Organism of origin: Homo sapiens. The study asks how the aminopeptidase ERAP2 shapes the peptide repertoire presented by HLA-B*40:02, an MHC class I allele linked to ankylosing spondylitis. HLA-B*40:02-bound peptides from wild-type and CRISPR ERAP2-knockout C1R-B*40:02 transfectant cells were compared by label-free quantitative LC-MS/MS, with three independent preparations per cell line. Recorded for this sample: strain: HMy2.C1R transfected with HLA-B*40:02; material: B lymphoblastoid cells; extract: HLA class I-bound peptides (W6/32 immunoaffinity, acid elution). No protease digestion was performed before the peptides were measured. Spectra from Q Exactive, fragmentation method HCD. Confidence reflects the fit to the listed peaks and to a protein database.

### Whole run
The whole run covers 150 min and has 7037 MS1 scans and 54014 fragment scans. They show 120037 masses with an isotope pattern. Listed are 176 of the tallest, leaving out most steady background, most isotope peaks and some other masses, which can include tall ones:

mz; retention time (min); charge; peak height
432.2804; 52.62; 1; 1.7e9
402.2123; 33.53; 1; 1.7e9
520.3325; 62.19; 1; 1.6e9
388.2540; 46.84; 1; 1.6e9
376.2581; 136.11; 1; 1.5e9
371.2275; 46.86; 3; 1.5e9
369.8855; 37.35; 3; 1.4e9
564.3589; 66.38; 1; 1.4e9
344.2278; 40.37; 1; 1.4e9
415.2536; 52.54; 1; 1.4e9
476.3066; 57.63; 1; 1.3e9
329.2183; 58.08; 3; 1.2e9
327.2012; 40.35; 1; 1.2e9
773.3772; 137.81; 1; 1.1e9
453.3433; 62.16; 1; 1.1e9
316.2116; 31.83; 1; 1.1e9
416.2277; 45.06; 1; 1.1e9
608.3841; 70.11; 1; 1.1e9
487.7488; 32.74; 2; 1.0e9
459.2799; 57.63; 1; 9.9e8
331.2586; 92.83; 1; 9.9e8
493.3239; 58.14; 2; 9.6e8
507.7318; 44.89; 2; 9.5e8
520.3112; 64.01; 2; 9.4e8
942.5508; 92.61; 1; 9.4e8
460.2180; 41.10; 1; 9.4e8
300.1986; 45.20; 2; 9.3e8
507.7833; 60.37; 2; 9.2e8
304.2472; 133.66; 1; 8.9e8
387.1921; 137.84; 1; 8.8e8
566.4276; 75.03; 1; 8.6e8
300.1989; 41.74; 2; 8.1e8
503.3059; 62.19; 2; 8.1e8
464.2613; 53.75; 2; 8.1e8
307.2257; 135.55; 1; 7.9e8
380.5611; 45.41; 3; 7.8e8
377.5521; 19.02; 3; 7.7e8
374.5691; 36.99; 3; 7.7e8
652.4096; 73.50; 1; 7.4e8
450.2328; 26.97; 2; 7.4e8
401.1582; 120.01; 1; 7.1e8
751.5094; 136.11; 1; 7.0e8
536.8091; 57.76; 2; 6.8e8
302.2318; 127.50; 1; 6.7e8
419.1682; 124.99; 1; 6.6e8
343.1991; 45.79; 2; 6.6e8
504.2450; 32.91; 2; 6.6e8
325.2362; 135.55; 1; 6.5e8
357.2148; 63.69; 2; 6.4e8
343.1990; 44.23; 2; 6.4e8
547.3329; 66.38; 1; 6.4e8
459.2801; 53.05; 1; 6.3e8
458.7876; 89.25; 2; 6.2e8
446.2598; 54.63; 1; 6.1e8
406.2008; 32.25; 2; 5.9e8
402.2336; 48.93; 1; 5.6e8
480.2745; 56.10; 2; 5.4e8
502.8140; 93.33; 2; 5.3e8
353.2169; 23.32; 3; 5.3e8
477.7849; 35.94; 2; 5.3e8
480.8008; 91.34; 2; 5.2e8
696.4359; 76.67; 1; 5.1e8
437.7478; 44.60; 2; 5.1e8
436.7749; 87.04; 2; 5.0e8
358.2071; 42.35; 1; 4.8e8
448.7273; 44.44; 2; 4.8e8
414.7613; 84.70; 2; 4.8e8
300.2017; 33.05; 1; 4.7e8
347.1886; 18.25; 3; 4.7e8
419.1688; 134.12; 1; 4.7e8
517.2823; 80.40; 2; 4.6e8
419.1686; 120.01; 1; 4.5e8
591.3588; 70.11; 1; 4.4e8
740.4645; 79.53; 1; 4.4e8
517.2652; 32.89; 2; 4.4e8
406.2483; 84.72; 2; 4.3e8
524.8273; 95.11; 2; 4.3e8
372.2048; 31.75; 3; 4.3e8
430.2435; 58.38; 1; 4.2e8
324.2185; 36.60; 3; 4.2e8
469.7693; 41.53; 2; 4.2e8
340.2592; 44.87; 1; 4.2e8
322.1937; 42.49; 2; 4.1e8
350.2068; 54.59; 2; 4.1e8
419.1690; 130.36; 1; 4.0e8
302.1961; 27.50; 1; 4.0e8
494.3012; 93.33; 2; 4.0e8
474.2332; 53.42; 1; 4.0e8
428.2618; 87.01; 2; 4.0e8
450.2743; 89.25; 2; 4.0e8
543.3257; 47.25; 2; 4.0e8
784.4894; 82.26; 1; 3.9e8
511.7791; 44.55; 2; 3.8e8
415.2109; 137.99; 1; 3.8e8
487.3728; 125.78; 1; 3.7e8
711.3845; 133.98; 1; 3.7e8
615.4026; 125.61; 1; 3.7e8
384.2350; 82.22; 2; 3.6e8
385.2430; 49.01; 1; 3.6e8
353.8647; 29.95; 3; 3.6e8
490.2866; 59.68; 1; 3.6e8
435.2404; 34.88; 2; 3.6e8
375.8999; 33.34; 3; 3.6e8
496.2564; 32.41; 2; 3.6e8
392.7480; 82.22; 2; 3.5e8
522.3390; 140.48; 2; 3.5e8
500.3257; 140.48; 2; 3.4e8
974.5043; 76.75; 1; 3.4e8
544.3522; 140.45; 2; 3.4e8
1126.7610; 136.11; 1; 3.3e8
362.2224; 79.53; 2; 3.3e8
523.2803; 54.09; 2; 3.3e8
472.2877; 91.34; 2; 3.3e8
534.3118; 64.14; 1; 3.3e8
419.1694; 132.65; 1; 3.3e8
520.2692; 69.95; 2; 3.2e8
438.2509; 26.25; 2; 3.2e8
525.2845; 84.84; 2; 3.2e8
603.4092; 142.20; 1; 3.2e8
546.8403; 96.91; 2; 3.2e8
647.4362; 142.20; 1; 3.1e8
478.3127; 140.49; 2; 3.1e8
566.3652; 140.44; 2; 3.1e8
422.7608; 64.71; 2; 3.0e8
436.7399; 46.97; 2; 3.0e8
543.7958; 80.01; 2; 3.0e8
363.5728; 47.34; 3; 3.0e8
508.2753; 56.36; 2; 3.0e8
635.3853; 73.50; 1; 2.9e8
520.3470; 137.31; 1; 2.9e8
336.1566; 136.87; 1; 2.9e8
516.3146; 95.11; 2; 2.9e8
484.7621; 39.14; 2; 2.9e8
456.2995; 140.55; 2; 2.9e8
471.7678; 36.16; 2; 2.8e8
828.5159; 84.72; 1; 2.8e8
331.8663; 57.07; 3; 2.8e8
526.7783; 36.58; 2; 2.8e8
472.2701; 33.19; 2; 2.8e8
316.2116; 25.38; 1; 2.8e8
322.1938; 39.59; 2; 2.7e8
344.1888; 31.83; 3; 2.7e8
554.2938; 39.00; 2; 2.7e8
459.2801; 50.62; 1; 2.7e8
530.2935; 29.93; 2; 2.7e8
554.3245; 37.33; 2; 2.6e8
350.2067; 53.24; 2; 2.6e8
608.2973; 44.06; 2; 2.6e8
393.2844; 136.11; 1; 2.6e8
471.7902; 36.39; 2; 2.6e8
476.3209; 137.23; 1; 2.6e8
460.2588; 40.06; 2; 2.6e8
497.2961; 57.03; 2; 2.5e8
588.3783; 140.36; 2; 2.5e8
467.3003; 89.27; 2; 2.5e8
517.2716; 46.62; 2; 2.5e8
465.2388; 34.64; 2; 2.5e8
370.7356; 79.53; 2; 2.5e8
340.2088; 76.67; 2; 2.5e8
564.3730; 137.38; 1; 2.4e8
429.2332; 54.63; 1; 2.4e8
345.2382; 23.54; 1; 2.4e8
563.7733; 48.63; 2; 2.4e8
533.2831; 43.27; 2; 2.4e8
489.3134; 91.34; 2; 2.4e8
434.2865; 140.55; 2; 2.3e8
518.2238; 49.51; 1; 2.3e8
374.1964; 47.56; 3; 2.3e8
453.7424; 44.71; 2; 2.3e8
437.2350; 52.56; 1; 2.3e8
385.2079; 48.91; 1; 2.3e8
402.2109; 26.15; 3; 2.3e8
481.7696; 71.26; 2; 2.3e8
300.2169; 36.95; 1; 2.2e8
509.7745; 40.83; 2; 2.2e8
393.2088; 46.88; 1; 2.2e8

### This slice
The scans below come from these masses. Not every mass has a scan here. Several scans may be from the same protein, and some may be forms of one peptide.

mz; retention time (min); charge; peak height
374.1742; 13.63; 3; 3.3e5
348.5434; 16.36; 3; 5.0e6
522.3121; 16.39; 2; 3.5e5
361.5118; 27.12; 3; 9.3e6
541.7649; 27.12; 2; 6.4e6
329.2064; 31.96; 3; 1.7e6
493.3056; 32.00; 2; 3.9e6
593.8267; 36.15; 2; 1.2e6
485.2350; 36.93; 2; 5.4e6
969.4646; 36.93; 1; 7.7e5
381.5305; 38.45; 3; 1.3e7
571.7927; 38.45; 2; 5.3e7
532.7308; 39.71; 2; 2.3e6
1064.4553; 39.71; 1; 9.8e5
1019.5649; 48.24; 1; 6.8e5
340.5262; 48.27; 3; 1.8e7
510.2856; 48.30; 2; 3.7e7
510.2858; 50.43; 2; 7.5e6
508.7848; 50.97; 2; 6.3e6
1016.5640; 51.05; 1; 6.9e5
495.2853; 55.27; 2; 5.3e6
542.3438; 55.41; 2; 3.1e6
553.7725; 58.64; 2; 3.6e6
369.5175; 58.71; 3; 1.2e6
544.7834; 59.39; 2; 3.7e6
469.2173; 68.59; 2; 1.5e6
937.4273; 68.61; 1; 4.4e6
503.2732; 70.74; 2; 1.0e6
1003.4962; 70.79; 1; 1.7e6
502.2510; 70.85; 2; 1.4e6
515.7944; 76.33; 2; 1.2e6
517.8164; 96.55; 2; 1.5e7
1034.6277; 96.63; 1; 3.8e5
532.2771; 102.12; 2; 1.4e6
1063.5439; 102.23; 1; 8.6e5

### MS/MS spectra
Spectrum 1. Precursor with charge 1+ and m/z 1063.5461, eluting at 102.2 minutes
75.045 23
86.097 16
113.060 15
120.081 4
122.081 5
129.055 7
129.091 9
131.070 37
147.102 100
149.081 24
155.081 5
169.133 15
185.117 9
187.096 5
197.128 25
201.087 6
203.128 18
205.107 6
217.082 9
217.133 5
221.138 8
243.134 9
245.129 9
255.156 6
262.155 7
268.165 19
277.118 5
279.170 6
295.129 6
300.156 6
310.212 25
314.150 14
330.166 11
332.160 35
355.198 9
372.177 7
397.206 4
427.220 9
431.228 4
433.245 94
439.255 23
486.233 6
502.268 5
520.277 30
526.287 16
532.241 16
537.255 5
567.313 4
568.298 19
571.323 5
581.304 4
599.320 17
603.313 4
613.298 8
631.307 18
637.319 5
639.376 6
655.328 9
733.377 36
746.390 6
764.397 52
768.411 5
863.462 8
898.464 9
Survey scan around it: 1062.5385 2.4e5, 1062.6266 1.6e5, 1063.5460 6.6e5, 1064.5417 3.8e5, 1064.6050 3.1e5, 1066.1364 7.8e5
Proposed peptide: AEVPFSPGLF
Confidence in the match: high, 99%
From: Nuclear pore membrane glycoprotein 210 (NUP210, Q8TEM1)
Identified fragments:
imm(L/I): 86.097
imm(F): 120.081
b2: 201.087
PGL internal: 268.165
y2: 279.170
b3: 300.156
PFS-H2O internal: 314.150
PFS internal: 332.160
SPGL internal: 355.198
b4: 397.206
VPFS internal: 431.228
y4: 433.245
PFSPG internal: 486.233
y5-H2O: 502.268
y5: 520.277
PFSPGL internal: 599.320
a6: 603.313
b6-H2O: 613.298
b6: 631.307
y7-H2O: 746.390
y7: 764.397
y8: 863.462
b9: 898.464

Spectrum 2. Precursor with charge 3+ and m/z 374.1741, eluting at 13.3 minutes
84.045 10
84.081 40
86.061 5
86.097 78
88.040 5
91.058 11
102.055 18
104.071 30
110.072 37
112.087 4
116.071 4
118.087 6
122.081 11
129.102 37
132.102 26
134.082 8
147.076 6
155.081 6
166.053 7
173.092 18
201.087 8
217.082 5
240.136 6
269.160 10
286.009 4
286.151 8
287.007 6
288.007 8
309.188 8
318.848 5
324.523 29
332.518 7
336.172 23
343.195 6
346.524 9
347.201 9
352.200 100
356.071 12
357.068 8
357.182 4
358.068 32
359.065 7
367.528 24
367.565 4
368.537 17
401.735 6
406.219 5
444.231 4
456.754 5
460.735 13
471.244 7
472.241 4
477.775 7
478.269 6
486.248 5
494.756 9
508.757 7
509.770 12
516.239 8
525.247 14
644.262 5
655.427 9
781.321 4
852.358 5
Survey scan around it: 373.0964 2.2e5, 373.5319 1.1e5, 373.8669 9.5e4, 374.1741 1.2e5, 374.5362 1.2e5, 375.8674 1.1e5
Proposed peptide: AERNEDHHL
Confidence in the match: fairly high, 90%
From: Centriolin (CNTRL, Q7Z7A1)
Identified fragments:
imm(E-H2O): 84.045
imm(L/I): 86.097
imm(D): 88.040
imm(E): 102.055
imm(H): 110.072
imm(R-NH3): 112.087
y1: 132.102
a2: 173.092
b2: 201.087
y2: 269.160
b3: 357.182
y3: 406.219
y8-H2O^2: 516.239
y8^2: 525.247
b7: 852.358

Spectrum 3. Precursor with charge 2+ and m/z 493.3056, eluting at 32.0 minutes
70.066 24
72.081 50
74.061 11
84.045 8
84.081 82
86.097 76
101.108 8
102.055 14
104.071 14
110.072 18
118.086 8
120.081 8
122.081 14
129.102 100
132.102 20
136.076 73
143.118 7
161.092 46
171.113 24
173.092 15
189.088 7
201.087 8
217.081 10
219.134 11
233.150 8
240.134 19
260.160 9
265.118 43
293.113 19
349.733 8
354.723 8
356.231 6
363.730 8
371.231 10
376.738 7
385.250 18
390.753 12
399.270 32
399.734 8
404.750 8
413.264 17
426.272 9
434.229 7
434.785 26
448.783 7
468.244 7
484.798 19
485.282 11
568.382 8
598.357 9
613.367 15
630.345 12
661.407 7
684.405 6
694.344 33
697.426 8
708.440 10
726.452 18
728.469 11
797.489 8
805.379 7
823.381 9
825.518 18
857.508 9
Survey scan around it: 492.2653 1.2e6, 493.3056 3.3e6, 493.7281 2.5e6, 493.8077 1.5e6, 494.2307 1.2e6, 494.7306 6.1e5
Proposed peptide: KEINKIVAA
Confidence in the match: high, 99%
From: Centriolin (CNTRL, Q7Z7A1)
Identified fragments:
imm(V): 72.081
imm(E-H2O): 84.045
imm(K-NH3): 84.081
imm(L/I): 86.097
a1: 101.108
imm(E): 102.055
y2: 161.092
b2-H2O: 240.134
y3: 260.160
b6-H2O^2: 354.723
INK internal: 356.231
b6^2: 363.730
b3: 371.231
b7-NH3^2: 404.750
b7^2: 413.264
b8^2: 448.783
b4-NH3: 468.244
parent-NH3^2: 484.798
y6-NH3: 598.357
b5: 613.367
b6-H2O: 708.440
b6: 726.452
y7: 728.469
b7: 825.518
y8: 857.508

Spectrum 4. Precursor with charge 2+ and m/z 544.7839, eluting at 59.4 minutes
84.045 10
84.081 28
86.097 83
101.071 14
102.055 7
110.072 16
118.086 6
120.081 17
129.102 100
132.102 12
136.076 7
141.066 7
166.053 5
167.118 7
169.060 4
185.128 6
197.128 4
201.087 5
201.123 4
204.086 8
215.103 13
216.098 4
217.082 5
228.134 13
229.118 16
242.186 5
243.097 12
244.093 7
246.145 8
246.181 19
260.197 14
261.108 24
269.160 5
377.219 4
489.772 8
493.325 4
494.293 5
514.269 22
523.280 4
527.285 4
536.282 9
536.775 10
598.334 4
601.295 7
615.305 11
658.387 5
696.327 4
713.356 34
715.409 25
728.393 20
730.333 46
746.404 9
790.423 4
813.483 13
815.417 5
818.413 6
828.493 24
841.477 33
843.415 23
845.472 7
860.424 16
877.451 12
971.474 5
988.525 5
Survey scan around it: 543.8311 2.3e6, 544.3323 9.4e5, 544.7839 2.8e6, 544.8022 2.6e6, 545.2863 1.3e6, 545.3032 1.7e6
Proposed peptide: RELSDEIQV
Confidence in the match: high, 98%
From: Nuclear pore membrane glycoprotein 210 (NUP210, Q8TEM1)
Identified fragments:
imm(E-H2O): 84.045
imm(L/I): 86.097
imm(Q): 101.071
imm(E): 102.055
y1: 118.086
y2-H2O: 228.134
y2-NH3: 229.118
y2: 246.145
b5: 601.295
b6: 730.333
b7: 843.415
b8: 971.474

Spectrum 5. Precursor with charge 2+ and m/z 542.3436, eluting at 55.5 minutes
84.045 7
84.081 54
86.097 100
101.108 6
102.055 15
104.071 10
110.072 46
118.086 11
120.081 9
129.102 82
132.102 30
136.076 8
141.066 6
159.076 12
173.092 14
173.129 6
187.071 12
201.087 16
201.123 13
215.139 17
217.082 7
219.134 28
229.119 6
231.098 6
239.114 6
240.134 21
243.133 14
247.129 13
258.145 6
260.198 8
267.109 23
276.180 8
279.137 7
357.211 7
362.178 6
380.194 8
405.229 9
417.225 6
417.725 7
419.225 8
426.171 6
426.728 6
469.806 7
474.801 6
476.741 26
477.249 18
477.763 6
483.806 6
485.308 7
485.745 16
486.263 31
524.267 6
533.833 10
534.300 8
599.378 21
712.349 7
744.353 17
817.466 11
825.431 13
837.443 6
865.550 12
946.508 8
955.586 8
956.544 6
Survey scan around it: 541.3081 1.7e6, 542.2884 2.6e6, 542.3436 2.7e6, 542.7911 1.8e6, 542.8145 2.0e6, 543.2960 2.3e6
Proposed peptide: KEVKPLGLTV
Confidence in the match: high, 99%
From: Phytanoyl-CoA dioxygenase, peroxisomal (PHYH, O14832)
Identified fragments:
imm(E-H2O): 84.045
imm(K-NH3): 84.081
imm(L/I): 86.097
a1: 101.108
imm(E): 102.055
y1: 118.086
y2-H2O: 201.123
y2: 219.134
b2-H2O: 240.134
b2: 258.145
b3: 357.211
b9-H2O^2: 474.801
b9^2: 483.806
b4: 485.308
parent-NH3^2: 533.833
y6: 599.378
b8: 865.550
y9: 955.586
Probable co-eluting peptide: HEIKSLEDL [z=2] - y1 132.102, y2 247.129, b2 267.109, b3 380.194, y7 817.466, b7 837.443, y8 946.508

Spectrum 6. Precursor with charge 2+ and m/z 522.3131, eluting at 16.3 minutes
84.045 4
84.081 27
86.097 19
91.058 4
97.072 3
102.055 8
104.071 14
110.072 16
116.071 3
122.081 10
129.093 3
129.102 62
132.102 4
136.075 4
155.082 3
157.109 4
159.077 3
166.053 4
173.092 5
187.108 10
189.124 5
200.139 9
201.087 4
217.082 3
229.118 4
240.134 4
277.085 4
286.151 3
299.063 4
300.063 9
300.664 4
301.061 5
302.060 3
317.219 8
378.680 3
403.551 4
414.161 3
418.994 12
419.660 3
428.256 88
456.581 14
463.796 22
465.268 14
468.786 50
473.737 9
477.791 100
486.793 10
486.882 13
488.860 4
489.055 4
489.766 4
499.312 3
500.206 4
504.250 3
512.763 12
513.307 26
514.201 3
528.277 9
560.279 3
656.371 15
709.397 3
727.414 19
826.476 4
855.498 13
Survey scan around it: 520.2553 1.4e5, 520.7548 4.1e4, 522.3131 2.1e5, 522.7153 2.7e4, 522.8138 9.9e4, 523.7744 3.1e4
Proposed peptide: RELEKAKVA
Confidence in the match: high, 99%
From: Laminin subunit gamma-1 (LAMC1, P11047)
Identified fragments:
imm(E-H2O): 84.045
imm(K-NH3): 84.081
imm(L/I): 86.097
imm(E): 102.055
y2: 189.124
KA internal: 200.139
b2: 286.151
y3: 317.219
b7^2: 428.256
b8-H2O^2: 468.786
b8^2: 477.791
parent-H2O^2: 513.307
b4: 528.277
b5: 656.371
b6-H2O: 709.397
b6: 727.414
b7: 855.498

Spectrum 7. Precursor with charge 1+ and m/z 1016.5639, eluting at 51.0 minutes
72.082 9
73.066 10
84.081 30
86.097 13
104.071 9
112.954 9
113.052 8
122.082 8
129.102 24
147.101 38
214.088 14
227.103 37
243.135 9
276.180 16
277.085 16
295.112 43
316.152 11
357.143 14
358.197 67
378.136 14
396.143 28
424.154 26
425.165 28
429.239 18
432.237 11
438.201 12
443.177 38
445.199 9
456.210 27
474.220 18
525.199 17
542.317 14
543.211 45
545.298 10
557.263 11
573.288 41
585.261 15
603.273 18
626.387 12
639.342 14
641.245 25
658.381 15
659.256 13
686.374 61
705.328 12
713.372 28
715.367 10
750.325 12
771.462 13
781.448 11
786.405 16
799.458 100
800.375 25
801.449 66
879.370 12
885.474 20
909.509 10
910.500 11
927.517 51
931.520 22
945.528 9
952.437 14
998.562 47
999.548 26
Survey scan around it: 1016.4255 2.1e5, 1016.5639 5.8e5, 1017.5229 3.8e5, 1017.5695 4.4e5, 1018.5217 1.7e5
Proposed peptide: KESEVLLQA
Confidence in the match: high, 99%
From: Centriolin (CNTRL, Q7Z7A1)
Identified fragments:
imm(V): 72.082
imm(K-NH3): 84.081
imm(L/I): 86.097
SEV internal: 316.152
b4-H2O: 456.210
b4: 474.220
a5: 545.298
b5: 573.288
a6: 658.381
b6: 686.374
a7: 771.462
b7-H2O: 781.448
b7: 799.458
b8-H2O: 909.509
b8: 927.517
parent-H2O: 998.562

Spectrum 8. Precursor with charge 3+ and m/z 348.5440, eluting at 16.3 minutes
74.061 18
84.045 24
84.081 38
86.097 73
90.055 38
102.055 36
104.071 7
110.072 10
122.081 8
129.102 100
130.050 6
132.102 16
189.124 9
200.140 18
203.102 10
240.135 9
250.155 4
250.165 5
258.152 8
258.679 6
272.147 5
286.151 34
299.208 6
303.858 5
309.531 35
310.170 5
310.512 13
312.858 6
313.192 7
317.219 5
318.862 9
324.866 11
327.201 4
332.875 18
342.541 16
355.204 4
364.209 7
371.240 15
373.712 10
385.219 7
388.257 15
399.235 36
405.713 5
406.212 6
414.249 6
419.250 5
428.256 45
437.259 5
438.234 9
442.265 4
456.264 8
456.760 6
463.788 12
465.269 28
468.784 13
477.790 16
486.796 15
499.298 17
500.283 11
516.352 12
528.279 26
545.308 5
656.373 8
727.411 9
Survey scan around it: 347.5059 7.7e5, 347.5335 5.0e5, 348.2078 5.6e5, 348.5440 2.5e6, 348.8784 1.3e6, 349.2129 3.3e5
The same neutral mass as scan 6, in a different charge state and at about the same time. The peaks in common include that scan's b2, b4, b5, b6, b7^2, b8^2, y2 and y3.
Proposed peptide: RELEKAKVA
Confidence in the match: high, 99%
From: Laminin subunit gamma-1 (LAMC1, P11047)
Identified fragments:
imm(E-H2O): 84.045
imm(K-NH3): 84.081
imm(L/I): 86.097
y1: 90.055
imm(E): 102.055
y2: 189.124
KA internal: 200.140
y5-NH3^2: 250.165
y5^2: 258.679
b2: 286.151
y3-H2O: 299.208
y3: 317.219
parent-H2O^3: 342.541
b6-H2O^2: 355.204
b6^2: 364.209
a3: 371.240
y4: 388.257
b3: 399.235
b7-H2O^2: 419.250
b7^2: 428.256
LEKA internal: 442.265
b8-H2O^2: 468.784
b8^2: 477.790
a4: 500.283
y5: 516.352
b4: 528.279
b5: 656.373
b6: 727.411

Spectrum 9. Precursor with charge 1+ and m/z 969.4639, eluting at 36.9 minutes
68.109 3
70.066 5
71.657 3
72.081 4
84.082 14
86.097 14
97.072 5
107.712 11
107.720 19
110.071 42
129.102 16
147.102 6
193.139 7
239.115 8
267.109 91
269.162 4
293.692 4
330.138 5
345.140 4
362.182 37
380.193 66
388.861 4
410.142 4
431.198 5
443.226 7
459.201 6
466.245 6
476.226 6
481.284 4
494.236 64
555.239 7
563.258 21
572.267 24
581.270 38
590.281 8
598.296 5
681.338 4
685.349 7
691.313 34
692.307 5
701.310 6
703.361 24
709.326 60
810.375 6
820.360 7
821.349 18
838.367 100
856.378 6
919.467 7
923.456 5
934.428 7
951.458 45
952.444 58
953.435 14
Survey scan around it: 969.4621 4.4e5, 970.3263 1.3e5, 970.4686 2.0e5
Proposed peptide: HEINSQEL
Confidence in the match: high, 99%
From: Nuclear pore complex protein Nup133 (NUP133, Q8WUM0)
Identified fragments:
imm(L/I): 86.097
imm(H): 110.071
a2: 239.115
b2: 267.109
NSQ internal: 330.138
SQE internal: 345.140
b3: 380.193
INSQ internal: 443.226
b4: 494.236
b5-H2O: 563.258
y5-H2O: 572.267
b5: 581.270
y5: 590.281
y6-H2O: 685.349
b6-H2O: 691.313
b6-NH3: 692.307
y6: 703.361
b6: 709.326
a7: 810.375
b7-H2O: 820.360
b7-NH3: 821.349
b7: 838.367
parent-H2O: 951.458
parent-NH3: 952.444

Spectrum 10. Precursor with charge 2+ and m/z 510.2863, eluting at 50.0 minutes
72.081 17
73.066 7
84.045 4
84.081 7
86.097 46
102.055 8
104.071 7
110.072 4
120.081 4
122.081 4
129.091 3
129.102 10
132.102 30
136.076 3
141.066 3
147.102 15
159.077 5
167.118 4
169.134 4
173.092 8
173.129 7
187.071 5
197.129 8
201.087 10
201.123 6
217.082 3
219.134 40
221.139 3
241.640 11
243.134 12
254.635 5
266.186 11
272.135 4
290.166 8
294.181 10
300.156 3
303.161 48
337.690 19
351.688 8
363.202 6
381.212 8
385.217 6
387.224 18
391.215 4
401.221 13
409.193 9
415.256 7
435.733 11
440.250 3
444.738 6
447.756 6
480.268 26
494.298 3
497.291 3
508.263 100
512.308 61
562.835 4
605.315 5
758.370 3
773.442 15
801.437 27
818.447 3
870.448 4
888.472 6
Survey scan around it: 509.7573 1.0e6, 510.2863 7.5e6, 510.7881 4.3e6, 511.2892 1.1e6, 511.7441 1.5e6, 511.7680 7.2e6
Proposed peptide: RDHVPPVSL
Confidence in the match: high, 99%
From: Large subunit GTPase 1 homolog (LSG1, Q9H089)
Identified fragments:
imm(V): 72.081
imm(L/I): 86.097
imm(H): 110.072
y1: 132.102
VP-CO internal: 169.134
VP internal: 197.129
y2-H2O: 201.123
y2: 219.134
b4^2: 254.635
b2: 272.135
VPP internal: 294.181
b5^2: 303.161
b6^2: 351.688
PPVS internal: 381.212
b7^2: 401.221
b3: 409.193
y4: 415.256
b8-H2O^2: 435.733
b8^2: 444.738
a4: 480.268
y5-H2O: 494.298
b4: 508.263
y5: 512.308
b5: 605.315
a7: 773.442
b7: 801.437
b8: 888.472

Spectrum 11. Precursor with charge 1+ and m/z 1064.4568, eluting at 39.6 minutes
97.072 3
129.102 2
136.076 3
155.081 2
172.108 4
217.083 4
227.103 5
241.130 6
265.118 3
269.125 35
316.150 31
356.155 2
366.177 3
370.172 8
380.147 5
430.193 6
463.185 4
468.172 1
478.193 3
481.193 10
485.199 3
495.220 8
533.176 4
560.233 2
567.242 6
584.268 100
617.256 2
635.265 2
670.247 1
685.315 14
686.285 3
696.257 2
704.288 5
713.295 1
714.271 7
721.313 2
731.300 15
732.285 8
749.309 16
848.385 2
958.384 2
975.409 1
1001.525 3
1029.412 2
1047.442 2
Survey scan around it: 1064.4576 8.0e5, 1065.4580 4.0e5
Proposed peptide: SEYTPGNPEA
Confidence in the match: high, 99%
From: Probable RNA polymerase II nuclear localization protein SLC7A6OS (SLC7A6OS, Q96CW6)
Identified fragments:
imm(Y): 136.076
PG internal: 155.081
b2: 217.083
PE internal: 227.103
YT internal: 265.118
PGN internal: 269.125
y3: 316.150
PGNP internal: 366.177
TPGN internal: 370.172
b3: 380.147
y4: 430.193
b4: 481.193
PGNPE internal: 495.220
b5-H2O: 560.233
y6-NH3: 567.242
y6: 584.268
b6-H2O: 617.256
b6: 635.265
y7: 685.315
a7: 721.313
b7-H2O: 731.300
b7-NH3: 732.285
b7: 749.309
y8: 848.385
b9-NH3: 958.384
b9: 975.409
parent-NH3: 1047.442

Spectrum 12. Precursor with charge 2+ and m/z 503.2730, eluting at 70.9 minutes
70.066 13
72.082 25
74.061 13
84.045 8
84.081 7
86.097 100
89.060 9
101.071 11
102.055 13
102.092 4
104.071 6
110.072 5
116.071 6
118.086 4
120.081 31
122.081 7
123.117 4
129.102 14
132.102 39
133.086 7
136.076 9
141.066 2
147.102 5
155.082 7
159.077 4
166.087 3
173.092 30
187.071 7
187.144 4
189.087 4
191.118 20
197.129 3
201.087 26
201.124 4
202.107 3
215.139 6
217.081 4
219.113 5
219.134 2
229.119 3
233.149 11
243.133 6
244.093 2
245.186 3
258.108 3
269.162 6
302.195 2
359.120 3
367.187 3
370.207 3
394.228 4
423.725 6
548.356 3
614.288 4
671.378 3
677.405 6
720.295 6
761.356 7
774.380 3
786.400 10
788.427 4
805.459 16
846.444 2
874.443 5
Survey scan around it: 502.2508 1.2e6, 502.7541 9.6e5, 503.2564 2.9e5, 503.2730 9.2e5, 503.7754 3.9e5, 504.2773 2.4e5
Proposed peptide: AEQERFLL
Confidence in the match: high, 99%
From: Nuclear pore complex protein Nup133 (NUP133, Q8WUM0)
Identified fragments:
imm(E-H2O): 84.045
imm(L/I): 86.097
imm(Q): 101.071
imm(E): 102.055
imm(F): 120.081
y1: 132.102
a2: 173.092
b2: 201.087
y2: 245.186
EQ internal: 258.108
y6-H2O^2: 394.228
y4: 548.356
b5: 614.288
y5: 677.405
b6: 761.356
y6-NH3: 788.427
y6: 805.459
a7: 846.444
b7: 874.443

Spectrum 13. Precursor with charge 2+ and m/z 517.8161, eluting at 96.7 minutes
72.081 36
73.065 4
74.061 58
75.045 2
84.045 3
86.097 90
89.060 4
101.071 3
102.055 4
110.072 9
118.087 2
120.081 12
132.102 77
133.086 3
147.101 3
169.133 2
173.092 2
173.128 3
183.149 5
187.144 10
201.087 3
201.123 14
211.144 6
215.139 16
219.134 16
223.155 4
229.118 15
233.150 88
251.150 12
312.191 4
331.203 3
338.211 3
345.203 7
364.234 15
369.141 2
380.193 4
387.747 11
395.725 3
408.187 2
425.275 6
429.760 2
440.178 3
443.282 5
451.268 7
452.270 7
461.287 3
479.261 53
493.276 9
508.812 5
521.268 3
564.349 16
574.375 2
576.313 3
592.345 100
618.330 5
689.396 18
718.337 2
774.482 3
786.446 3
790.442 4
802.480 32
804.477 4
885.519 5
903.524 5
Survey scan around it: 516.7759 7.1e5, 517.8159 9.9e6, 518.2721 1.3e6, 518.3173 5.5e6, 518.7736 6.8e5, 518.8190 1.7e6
Proposed peptide: VEIHIPITL
Confidence in the match: high, 99%
From: Nuclear pore membrane glycoprotein 210 (NUP210, Q8TEM1)
Identified fragments:
imm(V): 72.081
imm(T): 74.061
imm(E-H2O): 84.045
imm(L/I): 86.097
imm(E): 102.055
imm(H): 110.072
y1: 132.102
IP-CO internal: 183.149
a2: 201.123
IP internal: 211.144
y2-H2O: 215.139
IH-CO internal: 223.155
b2: 229.118
y2: 233.150
IH internal: 251.150
PIT internal: 312.191
y6-H2O^2: 338.211
b6^2: 345.203
IHI internal: 364.234
EIH internal: 380.193
y4-H2O: 425.275
y4: 443.282
a4: 451.268
b8^2: 452.270
IHIP internal: 461.287
b4: 479.261
EIHI internal: 493.276
parent-H2O^2: 508.812
a5: 564.349
b5: 592.345
b6: 689.396
a7: 774.482
b7: 802.480
b8-H2O: 885.519
b8: 903.524

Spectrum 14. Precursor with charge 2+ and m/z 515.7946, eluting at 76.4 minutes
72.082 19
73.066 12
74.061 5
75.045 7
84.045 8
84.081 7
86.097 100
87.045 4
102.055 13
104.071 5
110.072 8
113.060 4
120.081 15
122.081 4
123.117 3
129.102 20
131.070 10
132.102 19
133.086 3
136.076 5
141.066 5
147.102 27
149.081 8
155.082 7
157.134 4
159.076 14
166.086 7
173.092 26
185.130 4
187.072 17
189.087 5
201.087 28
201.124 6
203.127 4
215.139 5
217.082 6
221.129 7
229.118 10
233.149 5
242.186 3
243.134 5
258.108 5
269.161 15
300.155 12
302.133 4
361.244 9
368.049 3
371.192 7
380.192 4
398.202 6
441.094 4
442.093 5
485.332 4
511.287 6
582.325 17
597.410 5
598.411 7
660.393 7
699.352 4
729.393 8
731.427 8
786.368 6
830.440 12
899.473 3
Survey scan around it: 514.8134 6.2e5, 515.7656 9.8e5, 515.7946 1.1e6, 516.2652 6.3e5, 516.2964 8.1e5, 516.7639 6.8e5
Proposed peptide: GEIADAIKTL
Confidence in the match: high, 99%
From: Tetratricopeptide repeat protein 21B (TTC21B, Q7Z4L5)
Identified fragments:
imm(T): 74.061
imm(E-H2O): 84.045
imm(K-NH3): 84.081
imm(L/I): 86.097
imm(E): 102.055
y1: 132.102
a2: 159.076
b2: 187.072
y2-H2O: 215.139
y2: 233.149
ADA internal: 258.108
b3: 300.155
y3: 361.244
b4: 371.192
y6: 660.393
y7: 731.427
b9: 899.473

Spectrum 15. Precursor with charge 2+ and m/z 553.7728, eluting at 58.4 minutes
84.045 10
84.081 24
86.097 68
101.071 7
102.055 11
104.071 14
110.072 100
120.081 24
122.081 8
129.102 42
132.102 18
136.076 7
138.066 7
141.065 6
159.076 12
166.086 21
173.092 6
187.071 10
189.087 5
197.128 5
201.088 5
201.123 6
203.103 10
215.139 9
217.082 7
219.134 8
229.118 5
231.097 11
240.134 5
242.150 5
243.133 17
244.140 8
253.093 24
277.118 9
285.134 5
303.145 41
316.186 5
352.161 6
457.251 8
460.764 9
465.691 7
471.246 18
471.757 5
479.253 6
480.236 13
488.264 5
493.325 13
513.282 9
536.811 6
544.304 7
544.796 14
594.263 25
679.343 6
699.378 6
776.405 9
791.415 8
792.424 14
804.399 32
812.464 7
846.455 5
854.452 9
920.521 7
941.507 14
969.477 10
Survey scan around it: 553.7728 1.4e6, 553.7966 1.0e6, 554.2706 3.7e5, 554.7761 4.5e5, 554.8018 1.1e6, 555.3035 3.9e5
Proposed peptide: HDVQNPLHF
Confidence in the match: high, 99%
From: Nuclear pore membrane glycoprotein 210 (NUP210, Q8TEM1)
Identified fragments:
imm(Q-NH3): 84.045
imm(L/I): 86.097
imm(Q): 101.071
imm(H): 110.072
imm(F): 120.081
y1: 166.086
b2: 253.093
y2-H2O: 285.134
y2: 303.145
b3: 352.161
y4: 513.282
b5: 594.263
a7: 776.405
b7: 804.399
y7: 854.452
y8: 969.477

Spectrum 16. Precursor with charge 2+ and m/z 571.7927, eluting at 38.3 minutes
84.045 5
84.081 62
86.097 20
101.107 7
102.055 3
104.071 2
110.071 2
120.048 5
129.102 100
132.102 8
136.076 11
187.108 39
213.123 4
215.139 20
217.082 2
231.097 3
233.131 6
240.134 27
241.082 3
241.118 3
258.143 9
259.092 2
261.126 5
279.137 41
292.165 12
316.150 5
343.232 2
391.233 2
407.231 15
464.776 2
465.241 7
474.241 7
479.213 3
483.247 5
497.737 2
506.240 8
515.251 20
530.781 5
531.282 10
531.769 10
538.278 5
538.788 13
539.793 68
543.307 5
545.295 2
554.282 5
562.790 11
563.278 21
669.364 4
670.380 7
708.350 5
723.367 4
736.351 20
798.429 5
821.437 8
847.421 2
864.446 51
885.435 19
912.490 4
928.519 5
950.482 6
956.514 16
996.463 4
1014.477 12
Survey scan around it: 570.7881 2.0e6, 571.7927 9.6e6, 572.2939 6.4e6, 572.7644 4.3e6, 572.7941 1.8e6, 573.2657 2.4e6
Proposed peptide: KESEVYKM[Oxidation]L
Confidence in the match: high, 99%
From: PDZ and LIM domain protein 1 (PDLIM1, O00151)
Identified fragments:
imm(E-H2O): 84.045
imm(K-NH3): 84.081
imm(L/I): 86.097
a1: 101.107
imm(E): 102.055
y1: 132.102
imm(Y): 136.076
y2-CH4SO: 215.139
b2-H2O: 240.134
b2-NH3: 241.118
b2: 258.143
y2-H2O: 261.126
y2: 279.137
SEV internal: 316.150
y3-CH4SO: 343.232
VYK internal: 391.233
y3: 407.231
SEVY internal: 479.213
b8-NH3^2: 497.737
b8^2: 506.240
parent-CH4SO^2: 539.793
parent-H2O^2: 562.790
parent-NH3^2: 563.278
y5: 669.364
a6: 708.350
b6: 736.351
y7-CH4SO: 821.437
b7-NH3: 847.421
b7: 864.446
y7: 885.435
y8-CH4SO: 950.482
y8-H2O: 996.463
y8: 1014.477

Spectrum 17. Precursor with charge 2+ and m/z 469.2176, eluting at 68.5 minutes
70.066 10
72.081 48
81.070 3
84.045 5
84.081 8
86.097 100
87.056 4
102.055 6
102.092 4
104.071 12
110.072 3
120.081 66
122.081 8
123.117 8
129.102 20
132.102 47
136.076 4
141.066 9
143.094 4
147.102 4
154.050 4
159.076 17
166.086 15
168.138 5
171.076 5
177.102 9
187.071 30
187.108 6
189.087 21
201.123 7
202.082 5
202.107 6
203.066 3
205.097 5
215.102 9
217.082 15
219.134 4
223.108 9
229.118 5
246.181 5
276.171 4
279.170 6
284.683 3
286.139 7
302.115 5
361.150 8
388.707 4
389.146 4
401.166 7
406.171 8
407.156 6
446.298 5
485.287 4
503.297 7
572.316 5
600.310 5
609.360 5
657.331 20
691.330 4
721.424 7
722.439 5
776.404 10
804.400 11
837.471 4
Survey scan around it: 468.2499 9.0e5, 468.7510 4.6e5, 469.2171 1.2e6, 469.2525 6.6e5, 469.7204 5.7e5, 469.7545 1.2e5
Proposed peptide: GEVDISNGF
Confidence in the match: high, 98%
From: Ubiquitin carboxyl-terminal hydrolase 16 (USP16, Q9Y5T5)
Identified fragments:
imm(V): 72.081
imm(E-H2O): 84.045
imm(L/I): 86.097
imm(N): 87.056
imm(E): 102.055
imm(F): 120.081
a2: 159.076
y1: 166.086
b2: 187.071
VD-CO internal: 187.108
IS internal: 201.123
SN internal: 202.082
y2-H2O: 205.097
VD internal: 215.102
y2: 223.108
EV internal: 229.118
b3: 286.139
b4: 401.166
y4-H2O: 406.171
y4-NH3: 407.156

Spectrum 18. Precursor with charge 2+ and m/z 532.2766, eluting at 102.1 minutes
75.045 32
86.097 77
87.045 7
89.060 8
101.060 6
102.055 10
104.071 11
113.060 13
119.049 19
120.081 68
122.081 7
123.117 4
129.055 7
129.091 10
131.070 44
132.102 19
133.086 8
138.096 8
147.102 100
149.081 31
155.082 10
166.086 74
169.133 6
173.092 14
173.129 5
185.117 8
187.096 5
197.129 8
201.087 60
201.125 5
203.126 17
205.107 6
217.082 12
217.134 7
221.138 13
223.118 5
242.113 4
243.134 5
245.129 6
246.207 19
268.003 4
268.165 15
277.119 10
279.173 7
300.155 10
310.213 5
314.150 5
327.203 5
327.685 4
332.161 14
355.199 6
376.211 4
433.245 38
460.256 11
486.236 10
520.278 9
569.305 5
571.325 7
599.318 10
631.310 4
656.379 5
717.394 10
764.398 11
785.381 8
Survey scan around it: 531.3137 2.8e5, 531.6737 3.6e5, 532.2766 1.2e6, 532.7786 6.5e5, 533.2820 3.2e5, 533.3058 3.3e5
The same neutral mass as scan 1, in a different charge state and at about the same time. Shared peaks include scan 1's b2, b3, b6, y2, y4, y5 and y7.
Proposed peptide: AEVPFSPGLF
Confidence in the match: high, 99%
From: Nuclear pore membrane glycoprotein 210 (NUP210, Q8TEM1)
Identified fragments:
imm(L/I): 86.097
imm(E): 102.055
imm(F): 120.081
y1: 166.086
a2: 173.092
b2: 201.087
SPG internal: 242.113
PGL internal: 268.165
y2: 279.173
b3: 300.155
PFS-H2O internal: 314.150
PFS internal: 332.161
SPGL internal: 355.199
y4: 433.245
PFSPG internal: 486.236
y5: 520.278
PFSPGL internal: 599.318
b6: 631.310
y7: 764.398
b8: 785.381

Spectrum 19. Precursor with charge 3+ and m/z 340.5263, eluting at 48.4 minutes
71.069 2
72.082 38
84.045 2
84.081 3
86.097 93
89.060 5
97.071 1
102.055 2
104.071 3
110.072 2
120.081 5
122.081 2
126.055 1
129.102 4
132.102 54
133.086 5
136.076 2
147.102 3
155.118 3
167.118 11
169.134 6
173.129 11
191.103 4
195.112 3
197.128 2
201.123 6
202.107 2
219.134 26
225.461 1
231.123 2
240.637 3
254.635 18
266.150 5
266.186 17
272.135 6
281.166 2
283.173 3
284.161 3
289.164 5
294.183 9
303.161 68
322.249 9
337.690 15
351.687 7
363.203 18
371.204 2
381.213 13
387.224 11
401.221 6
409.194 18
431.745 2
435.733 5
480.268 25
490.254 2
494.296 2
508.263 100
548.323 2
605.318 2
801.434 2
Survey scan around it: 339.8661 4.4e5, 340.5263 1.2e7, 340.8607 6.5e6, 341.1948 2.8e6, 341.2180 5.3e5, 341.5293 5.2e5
Same neutral mass as scan 10, in a different charge state, but 2 min earlier. The peaks in common include scan 10's b4^2, b5, b5^2, b6^2, b7, b7^2, y1 and y2.
Proposed peptide: RDHVPPVSL
Confidence in the match: high, 99%
From: Large subunit GTPase 1 homolog (LSG1, Q9H089)
Identified fragments:
imm(V): 72.082
imm(L/I): 86.097
imm(H): 110.072
y1: 132.102
PP-CO internal: 167.118
VP-CO internal: 169.134
PP internal: 195.112
VP internal: 197.128
y2-H2O: 201.123
y2: 219.134
b4^2: 254.635
PVS-H2O internal: 266.150
b2: 272.135
PVS internal: 284.161
VPP internal: 294.183
b5^2: 303.161
b6^2: 351.687
PPVS internal: 381.213
b7^2: 401.221
b3: 409.194
b8-H2O^2: 435.733
a4: 480.268
b4-H2O: 490.254
y5-H2O: 494.296
b4: 508.263
b5: 605.318
b7: 801.434

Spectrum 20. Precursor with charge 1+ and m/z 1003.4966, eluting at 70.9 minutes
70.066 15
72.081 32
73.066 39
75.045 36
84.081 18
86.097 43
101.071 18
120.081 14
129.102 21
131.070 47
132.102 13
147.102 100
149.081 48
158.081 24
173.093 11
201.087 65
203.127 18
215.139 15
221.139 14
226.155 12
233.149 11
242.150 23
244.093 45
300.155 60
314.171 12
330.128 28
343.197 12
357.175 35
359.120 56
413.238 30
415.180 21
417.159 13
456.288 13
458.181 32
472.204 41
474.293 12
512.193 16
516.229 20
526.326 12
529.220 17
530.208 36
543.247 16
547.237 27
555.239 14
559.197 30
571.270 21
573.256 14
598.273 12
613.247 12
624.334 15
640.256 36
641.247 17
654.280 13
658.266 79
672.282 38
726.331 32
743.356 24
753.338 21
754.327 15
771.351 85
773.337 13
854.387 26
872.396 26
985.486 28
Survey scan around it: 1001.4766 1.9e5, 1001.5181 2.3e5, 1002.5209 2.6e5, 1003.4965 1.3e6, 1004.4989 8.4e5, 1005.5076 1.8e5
Proposed peptide: AEVDDQLTI
Confidence in the match: high, 99%
From: Nuclear pore complex protein Nup133 (NUP133, Q8WUM0)
Identified fragments:
imm(V): 72.081
imm(L/I): 86.097
imm(Q): 101.071
y1: 132.102
a2: 173.093
b2: 201.087
y2-H2O: 215.139
y2: 233.149
b3: 300.155
VDD internal: 330.128
QLT internal: 343.197
DQL internal: 357.175
DDQ internal: 359.120
b4: 415.180
DDQL internal: 472.204
y4: 474.293
b5-H2O: 512.193
b5: 530.208
b6-H2O: 640.256
b6-NH3: 641.247
b6: 658.266
a7: 743.356
b7-H2O: 753.338
b7-NH3: 754.327
b7: 771.351
b8-H2O: 854.387
b8: 872.396
parent-H2O: 985.486

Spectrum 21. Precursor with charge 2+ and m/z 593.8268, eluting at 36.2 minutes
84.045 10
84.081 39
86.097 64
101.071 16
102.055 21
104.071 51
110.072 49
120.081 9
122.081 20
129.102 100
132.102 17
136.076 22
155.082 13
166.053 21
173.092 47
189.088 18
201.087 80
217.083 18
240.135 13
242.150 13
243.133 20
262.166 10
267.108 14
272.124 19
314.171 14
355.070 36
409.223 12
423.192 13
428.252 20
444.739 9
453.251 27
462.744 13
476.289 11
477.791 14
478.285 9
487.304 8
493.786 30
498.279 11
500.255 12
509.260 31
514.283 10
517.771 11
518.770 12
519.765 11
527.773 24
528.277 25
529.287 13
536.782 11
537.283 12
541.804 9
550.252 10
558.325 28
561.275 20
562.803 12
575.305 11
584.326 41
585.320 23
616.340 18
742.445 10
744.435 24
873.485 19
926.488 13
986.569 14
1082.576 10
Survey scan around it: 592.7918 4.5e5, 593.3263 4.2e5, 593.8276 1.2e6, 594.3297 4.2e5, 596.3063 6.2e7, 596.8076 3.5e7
Proposed peptide: AELEKERQAL
Confidence in the match: high, 98%
From: Centriolin (CNTRL, Q7Z7A1)
Identified fragments:
imm(E-H2O): 84.045
imm(K-NH3): 84.081
imm(L/I): 86.097
imm(Q): 101.071
imm(E): 102.055
y1: 132.102
a2: 173.092
b2: 201.087
b3: 314.171
y4: 487.304
y8^2: 493.786
b9-NH3^2: 519.765
b9^2: 528.277
parent-NH3^2: 585.320
y5: 616.340
y6: 744.435
y7: 873.485
y8: 986.569

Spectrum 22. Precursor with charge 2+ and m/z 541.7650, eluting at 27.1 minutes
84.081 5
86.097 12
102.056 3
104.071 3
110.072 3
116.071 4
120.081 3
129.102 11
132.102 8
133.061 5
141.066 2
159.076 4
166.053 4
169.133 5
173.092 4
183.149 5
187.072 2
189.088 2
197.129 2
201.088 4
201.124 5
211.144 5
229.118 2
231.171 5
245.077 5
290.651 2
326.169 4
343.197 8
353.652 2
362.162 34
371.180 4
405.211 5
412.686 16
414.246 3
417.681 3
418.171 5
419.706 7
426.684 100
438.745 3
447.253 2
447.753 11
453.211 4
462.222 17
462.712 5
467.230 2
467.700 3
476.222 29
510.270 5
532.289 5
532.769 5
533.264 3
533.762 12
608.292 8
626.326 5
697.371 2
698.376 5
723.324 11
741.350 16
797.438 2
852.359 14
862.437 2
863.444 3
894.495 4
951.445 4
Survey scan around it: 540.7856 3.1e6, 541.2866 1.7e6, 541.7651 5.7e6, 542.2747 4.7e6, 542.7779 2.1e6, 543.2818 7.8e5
Proposed peptide: AERNHDEVL
Confidence in the match: high, 99%
From: Ankyrin repeat and SOCS box protein 2 (ASB2, Q96Q27)
Identified fragments:
imm(L/I): 86.097
imm(E): 102.056
imm(H): 110.072
y1: 132.102
a2: 173.092
b2: 201.088
EV-CO internal: 201.124
EV internal: 229.118
y2: 231.171
DE internal: 245.077
b6-NH3^2: 353.652
b6^2: 362.162
b7-H2O^2: 417.681
b7-NH3^2: 418.171
b7^2: 426.684
b8-NH3^2: 467.700
b8^2: 476.222
parent-H2O^2: 532.769
b5: 608.292
b6: 723.324
b7: 852.359
b8: 951.445

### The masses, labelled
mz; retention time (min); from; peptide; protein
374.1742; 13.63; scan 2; AERNEDHHL; CNTRL
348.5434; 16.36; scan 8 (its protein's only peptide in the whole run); RELEKAKVA; LAMC1 (rests on one peptide)
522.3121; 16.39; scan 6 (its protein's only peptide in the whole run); RELEKAKVA; LAMC1 (rests on one peptide)
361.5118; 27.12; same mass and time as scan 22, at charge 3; AERNHDEVL; ASB2
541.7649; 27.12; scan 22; AERNHDEVL; ASB2
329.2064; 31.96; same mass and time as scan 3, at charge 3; KEINKIVAA; CNTRL
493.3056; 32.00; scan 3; KEINKIVAA; CNTRL
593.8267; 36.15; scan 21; AELEKERQAL; CNTRL
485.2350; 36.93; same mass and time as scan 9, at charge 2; HEINSQEL; NUP133
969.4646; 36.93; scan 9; HEINSQEL; NUP133
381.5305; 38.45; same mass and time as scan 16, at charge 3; KESEVYKM[Oxidation]L; PDLIM1
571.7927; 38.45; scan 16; KESEVYKM[Oxidation]L; PDLIM1
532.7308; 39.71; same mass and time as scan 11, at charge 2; SEYTPGNPEA; SLC7A6OS
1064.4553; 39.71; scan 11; SEYTPGNPEA; SLC7A6OS
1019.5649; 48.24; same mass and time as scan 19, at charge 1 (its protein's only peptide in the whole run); RDHVPPVSL; LSG1 (rests on one peptide)
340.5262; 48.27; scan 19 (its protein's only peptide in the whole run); RDHVPPVSL; LSG1 (rests on one peptide)
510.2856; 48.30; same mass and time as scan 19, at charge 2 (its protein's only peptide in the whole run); RDHVPPVSL; LSG1 (rests on one peptide)
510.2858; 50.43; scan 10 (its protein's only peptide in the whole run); RDHVPPVSL; LSG1 (rests on one peptide)
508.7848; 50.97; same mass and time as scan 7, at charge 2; KESEVLLQA; CNTRL
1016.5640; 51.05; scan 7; KESEVLLQA; CNTRL
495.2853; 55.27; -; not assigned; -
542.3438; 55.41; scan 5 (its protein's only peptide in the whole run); KEVKPLGLTV; PHYH (rests on one peptide)
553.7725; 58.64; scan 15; HDVQNPLHF; NUP210
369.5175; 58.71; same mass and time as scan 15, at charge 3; HDVQNPLHF; NUP210
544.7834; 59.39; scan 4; RELSDEIQV; NUP210
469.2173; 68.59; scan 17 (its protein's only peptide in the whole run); GEVDISNGF; USP16 (rests on one peptide)
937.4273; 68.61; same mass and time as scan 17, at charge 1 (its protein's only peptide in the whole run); GEVDISNGF; USP16 (rests on one peptide)
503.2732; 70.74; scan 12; AEQERFLL; NUP133
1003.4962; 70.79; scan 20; AEVDDQLTI; NUP133
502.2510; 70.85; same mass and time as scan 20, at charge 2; AEVDDQLTI; NUP133
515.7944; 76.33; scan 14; GEIADAIKTL; TTC21B
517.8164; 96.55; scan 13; VEIHIPITL; NUP210
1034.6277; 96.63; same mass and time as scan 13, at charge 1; VEIHIPITL; NUP210
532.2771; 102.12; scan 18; AEVPFSPGLF; NUP210
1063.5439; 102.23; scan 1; AEVPFSPGLF; NUP210

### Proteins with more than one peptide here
- Scans 1, 4, 13, 15 and 18: 4 peptides of Nuclear pore membrane glycoprotein 210 (NUP210, Q8TEM1). These scans cover residues 448-456, 517-525, 1272-1280 and 1683-1692 of its 1887 residues.
- Scans 2, 3, 7 and 21: 4 peptides of Centriolin (CNTRL, Q7Z7A1). These scans cover residues 742-751, 1520-1528, 1557-1565 and 1569-1577 of its 2325 residues.
- Scans 9, 12 and 20: 3 peptides of Nuclear pore complex protein Nup133 (NUP133, Q8WUM0). These scans cover residues 99-107, 939-946 and 996-1003 of its 1156 residues.